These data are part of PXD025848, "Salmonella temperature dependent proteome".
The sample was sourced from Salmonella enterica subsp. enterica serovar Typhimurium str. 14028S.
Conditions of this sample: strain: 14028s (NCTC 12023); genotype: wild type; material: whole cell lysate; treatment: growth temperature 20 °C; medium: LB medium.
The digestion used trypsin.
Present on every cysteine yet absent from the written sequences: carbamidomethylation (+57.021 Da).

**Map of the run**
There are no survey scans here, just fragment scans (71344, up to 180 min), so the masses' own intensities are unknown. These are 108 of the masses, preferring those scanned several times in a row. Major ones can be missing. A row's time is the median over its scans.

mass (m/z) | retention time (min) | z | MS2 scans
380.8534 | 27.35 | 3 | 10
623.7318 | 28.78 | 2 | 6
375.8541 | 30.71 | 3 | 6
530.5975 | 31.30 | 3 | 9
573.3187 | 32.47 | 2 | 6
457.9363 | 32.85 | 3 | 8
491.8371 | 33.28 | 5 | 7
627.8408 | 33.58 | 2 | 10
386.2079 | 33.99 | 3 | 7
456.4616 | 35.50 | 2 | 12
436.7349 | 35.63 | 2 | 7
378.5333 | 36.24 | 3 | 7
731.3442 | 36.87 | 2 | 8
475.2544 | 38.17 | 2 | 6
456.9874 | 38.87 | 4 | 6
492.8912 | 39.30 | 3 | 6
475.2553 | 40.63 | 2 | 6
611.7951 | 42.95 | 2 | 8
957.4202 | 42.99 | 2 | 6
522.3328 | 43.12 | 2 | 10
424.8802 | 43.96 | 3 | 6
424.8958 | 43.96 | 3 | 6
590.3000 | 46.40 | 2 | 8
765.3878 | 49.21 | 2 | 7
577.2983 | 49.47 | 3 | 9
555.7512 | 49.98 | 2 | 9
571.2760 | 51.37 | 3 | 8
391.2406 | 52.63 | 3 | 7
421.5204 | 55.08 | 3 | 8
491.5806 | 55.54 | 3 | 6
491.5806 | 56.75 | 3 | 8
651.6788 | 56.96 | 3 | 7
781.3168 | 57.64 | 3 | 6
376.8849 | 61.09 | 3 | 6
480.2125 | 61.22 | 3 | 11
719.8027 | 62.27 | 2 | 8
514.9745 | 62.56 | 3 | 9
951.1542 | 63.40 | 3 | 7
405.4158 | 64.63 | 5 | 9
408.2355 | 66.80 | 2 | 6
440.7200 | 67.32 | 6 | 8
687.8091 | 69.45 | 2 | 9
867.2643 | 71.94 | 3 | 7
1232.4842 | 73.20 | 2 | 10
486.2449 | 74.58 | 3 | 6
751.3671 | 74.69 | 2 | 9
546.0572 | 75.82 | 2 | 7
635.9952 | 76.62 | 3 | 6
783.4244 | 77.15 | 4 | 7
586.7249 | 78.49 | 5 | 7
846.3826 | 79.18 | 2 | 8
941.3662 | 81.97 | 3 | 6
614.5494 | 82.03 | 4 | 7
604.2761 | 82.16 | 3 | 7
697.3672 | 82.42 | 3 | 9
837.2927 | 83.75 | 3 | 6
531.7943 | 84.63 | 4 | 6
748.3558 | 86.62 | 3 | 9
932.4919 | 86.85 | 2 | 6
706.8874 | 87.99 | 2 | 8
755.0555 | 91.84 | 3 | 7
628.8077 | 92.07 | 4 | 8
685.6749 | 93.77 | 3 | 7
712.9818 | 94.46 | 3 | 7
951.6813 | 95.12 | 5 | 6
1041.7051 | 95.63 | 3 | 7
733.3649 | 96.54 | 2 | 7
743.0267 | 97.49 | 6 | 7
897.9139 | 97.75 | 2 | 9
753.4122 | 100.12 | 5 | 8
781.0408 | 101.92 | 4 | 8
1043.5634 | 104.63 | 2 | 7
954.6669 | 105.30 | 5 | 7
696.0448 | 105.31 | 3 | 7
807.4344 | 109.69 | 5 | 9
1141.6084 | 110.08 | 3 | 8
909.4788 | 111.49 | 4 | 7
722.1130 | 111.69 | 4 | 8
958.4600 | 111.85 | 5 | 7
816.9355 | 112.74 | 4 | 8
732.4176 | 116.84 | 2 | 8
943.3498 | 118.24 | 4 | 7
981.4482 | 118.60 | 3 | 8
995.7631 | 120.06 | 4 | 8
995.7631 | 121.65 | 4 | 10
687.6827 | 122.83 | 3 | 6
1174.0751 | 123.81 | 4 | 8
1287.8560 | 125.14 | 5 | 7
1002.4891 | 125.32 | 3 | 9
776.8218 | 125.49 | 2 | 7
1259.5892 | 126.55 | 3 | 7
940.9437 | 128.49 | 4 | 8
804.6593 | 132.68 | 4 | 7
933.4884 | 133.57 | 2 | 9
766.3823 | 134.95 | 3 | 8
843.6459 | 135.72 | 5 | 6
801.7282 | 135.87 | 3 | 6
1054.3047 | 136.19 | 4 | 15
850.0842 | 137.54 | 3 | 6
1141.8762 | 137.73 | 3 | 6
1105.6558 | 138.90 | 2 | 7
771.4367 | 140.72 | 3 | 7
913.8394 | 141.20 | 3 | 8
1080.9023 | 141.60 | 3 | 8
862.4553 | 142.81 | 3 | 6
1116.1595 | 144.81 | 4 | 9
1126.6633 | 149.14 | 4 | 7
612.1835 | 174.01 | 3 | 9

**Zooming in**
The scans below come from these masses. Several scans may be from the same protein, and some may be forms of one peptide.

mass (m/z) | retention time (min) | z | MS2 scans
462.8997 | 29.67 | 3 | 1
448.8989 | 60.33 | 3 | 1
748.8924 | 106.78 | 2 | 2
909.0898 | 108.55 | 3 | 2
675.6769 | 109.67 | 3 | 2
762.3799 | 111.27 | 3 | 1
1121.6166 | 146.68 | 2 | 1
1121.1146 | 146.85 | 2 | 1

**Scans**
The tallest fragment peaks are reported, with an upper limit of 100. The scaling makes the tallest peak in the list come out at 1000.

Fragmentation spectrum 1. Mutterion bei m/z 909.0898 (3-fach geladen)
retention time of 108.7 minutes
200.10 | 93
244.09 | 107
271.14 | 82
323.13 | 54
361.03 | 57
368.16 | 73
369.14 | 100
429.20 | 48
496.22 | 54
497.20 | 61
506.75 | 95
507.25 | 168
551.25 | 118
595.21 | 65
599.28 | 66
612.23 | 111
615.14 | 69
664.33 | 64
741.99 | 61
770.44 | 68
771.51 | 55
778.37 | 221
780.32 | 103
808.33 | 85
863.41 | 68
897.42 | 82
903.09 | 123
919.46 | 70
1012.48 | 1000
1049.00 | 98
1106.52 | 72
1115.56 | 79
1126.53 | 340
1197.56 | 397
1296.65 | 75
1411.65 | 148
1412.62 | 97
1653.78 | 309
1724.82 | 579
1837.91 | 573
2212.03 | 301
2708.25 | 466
Rank 1: QAADQDCVLALEDVANPHNLGGMMR (high, 99%)
Ions assigned: 200.10: b2 | 244.09: int(DQ) | 271.14: b3 | 368.16: b4-H2O | 369.14: b4-NH3 | 429.20: int(ALED) | 496.22: b5-H2O | 497.20: b5-NH3 | 506.75: y9++ | 551.25: y5 | 599.28: y11++ | 612.23: b6-NH3 | 664.33: y6 | 778.37: y7 | 903.09: prec-H2O+++ | 919.46: y17++ | 1012.48: y9 | 1049.00: y19++ | 1106.52: y20++ | 1126.53: y10 | 1197.56: y11 | 1411.65: y13 | 1653.78: y15 | 1724.82: y16 | 1837.91: y17 | 2212.03: y20

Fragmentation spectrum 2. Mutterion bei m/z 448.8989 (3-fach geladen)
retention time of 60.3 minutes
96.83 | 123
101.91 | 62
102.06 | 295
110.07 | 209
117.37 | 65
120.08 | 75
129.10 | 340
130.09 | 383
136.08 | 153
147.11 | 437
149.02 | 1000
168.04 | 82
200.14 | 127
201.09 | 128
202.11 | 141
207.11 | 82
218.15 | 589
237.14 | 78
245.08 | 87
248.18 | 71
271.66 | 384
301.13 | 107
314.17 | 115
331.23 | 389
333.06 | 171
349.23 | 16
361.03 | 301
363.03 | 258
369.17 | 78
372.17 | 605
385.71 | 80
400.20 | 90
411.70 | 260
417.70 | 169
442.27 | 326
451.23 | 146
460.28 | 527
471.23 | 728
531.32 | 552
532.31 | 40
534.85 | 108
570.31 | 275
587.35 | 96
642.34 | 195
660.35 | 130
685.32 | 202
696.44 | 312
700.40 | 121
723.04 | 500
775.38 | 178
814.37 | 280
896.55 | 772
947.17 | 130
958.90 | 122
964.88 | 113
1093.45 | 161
Rank 1: AYHVVDEAELAK (high, 99%)
Ions assigned: 102.06: imm. E | 110.07: imm. H | 129.10: y1-H2O | 130.09: y1-NH3 | 136.08: imm. Y | 147.11: y1 | 200.14: y2-H2O | 201.09: int(EA) | 207.11: a2 | 218.15: y2 | 237.14: int(HV) | 245.08: int(DE) | 301.13: int(YH) | 314.17: int(VVD) | 331.23: y3 | 372.17: b3 | 400.20: int(YHV) | 442.27: y4-H2O | 451.23: int(HVVD) | 460.28: y4 | 471.23: b4 | 531.32: y5 | 570.31: b5 | 642.34: y6-H2O | 660.35: y6 | 685.32: b6 | 775.38: y7 | 814.37: b7

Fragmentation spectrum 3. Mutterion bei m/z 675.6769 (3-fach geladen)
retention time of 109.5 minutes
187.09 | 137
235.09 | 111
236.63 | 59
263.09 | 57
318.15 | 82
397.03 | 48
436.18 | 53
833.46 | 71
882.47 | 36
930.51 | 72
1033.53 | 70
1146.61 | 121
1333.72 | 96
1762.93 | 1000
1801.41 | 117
Rank 1: MMPGYLSVLESNLTARDK (low, 60%)
Ions assigned: 235.09: a2 | 236.63: y4-NH3++ | 263.09: b2 | 318.15: int(PGY) | 833.46: y15++ | 1033.53: y9 | 1146.61: y10 | 1762.93: y16

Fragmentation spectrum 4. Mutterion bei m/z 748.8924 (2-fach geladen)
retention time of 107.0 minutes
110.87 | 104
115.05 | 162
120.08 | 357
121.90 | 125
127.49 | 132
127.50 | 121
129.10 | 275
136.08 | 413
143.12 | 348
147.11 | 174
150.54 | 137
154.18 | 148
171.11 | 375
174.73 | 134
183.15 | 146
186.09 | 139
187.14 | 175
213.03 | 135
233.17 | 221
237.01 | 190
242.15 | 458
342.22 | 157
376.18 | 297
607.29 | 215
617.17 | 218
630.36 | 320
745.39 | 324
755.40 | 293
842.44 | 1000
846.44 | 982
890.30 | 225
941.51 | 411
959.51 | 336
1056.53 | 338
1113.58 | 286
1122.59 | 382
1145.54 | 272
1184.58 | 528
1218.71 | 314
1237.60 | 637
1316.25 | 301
Rank 1: GLAAGADVSFGSFGLK (high, 99%)
Ions assigned: 120.08: imm. F | 129.10: y1-H2O | 143.12: a2 | 147.11: y1 | 171.11: b2 | 242.15: b3 | 755.40: y7 | 842.44: y8 | 941.51: y9 | 1056.53: y10 | 1237.60: b14

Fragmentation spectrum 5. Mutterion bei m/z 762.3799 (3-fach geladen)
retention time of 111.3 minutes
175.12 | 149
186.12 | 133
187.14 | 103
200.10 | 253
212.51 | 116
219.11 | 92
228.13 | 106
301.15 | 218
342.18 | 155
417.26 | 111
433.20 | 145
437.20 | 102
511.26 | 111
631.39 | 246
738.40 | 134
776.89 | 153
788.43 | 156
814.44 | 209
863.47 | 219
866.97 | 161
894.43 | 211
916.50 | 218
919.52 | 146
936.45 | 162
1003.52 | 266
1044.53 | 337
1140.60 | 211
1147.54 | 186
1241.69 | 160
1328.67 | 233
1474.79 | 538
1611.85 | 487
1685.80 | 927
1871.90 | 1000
Rank 1: AQTLWDELSTHNEEPIFVR (high, 99%)
Ions assigned: 175.12: y1 | 200.10: b2 | 301.15: b3 | 631.39: y5 | 776.89: y13-H2O++ | 936.45: y15++ | 1003.52: y8 | 1140.60: y9 | 1328.67: y11 | 1685.80: y14 | 1871.90: y15

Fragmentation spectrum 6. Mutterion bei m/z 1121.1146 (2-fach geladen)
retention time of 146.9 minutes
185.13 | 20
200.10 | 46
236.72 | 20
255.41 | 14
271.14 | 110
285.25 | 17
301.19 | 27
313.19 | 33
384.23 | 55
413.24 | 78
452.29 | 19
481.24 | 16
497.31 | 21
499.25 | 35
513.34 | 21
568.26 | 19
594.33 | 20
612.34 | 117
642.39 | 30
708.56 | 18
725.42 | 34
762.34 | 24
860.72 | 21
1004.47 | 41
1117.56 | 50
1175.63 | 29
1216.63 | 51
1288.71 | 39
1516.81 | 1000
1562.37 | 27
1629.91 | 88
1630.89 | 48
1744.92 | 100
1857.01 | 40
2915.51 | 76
Rank 1: AQALLDIPMLEQYIELVGPK (high, 99%)
Ions assigned: 185.13: int(AL) | 200.10: b2 | 271.14: b3 | 301.19: y3 | 313.19: int(QAL) | 384.23: b4 | 413.24: int(ALLD) | 497.31: b5 | 513.34: y5 | 594.33: b6-H2O | 612.34: b6 | 642.39: y6 | 725.42: b7 | 1175.63: y10 | 1288.71: y11 | 1516.81: y13 | 1629.91: y14 | 1744.92: y15

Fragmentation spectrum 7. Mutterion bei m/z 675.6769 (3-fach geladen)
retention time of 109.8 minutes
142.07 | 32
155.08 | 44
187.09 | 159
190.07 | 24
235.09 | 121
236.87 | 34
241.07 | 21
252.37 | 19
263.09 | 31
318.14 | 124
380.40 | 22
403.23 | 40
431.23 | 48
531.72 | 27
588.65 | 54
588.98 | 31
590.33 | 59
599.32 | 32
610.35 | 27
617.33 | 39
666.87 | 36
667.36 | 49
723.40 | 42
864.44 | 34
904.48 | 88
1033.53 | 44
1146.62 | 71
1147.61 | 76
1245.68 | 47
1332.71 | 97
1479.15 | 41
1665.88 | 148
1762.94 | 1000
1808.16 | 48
Rank 1: MMPGYLSVLESNLTARDK (high, 99%)
Ions assigned: 155.08: int(PG) | 235.09: a2 | 263.09: b2 | 318.14: int(PGY) | 431.23: int(PGYL) | 590.33: y5 | 617.33: int(PGYLSV) | 723.40: y13++ | 904.48: y8 | 1033.53: y9 | 1146.62: y10 | 1245.68: y11 | 1332.71: y12 | 1665.88: y15 | 1762.94: y16

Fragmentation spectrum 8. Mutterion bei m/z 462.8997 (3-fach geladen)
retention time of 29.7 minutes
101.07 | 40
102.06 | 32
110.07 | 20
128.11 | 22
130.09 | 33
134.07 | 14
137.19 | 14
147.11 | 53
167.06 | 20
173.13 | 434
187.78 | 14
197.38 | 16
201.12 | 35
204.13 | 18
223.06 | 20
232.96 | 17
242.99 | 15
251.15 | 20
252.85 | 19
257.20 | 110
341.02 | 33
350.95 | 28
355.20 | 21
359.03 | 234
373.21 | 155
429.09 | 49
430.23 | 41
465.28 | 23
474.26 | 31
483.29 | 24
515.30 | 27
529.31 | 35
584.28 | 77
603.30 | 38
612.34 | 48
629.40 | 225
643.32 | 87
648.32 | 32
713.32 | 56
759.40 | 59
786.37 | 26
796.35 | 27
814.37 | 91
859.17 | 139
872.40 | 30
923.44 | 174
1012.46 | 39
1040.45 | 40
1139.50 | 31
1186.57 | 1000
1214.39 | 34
Rank 1: TVSRAPGDETPEK (high, 99%)
Ions assigned: 102.06: imm. E | 130.09: y1-NH3 | 147.11: y1 | 173.13: a2 | 201.12: b2 | 355.20: y3-H2O | 373.21: y3 | 474.26: y4 | 603.30: y5 | 612.34: b6 | 643.32: y12++ | 872.40: y8 | 1186.57: y11

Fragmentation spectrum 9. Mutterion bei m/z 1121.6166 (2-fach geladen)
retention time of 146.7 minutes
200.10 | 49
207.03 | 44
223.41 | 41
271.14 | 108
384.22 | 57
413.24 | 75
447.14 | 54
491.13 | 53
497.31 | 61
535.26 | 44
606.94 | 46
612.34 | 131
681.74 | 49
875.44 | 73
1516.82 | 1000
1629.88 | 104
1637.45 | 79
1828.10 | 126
Rank 1: AQALLDIPMLEQYIELVGPK via the M+1 peak (fairly high, 90%)
Ions assigned: 200.10: b2 | 271.14: b3 | 384.22: b4 | 413.24: int(ALLD) | 497.31: b5 | 612.34: b6 | 1516.82: y13 | 1629.88: y14

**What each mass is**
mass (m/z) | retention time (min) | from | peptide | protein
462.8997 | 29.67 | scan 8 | TVSRAPGDETPEK | yfiF
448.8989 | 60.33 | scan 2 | AYHVVDEAELAK | yfiF
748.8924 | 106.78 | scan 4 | GLAAGADVSFGSFGLK | rplP
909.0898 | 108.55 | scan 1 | QAADQDCVLALEDVANPHNLGGMMR | yfiF
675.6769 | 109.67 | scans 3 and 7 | MMPGYLSVLESNLTARDK | arcB
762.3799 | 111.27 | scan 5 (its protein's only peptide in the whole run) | AQTLWDELSTHNEEPIFVR | solA (rests on one peptide)
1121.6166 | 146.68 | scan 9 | AQALLDIPMLEQYIELVGPK via the M+1 peak | arcB
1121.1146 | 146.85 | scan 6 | AQALLDIPMLEQYIELVGPK | arcB

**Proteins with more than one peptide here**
- Scans 1, 2 and 8: 3 peptides of Methyltransferase (yfiF, A0A0F6B580). These scans cover residues 71-83, 153-164 and 192-216 of its 345 residues.
- Scans 6, 7 and 9: 2 peptides of Aerobic respiration control sensor protein (arcB, A0A0F6B7B5). These scans cover residues 661-680 and 692-709 of its 778 residues. Scan 3 may belong here too.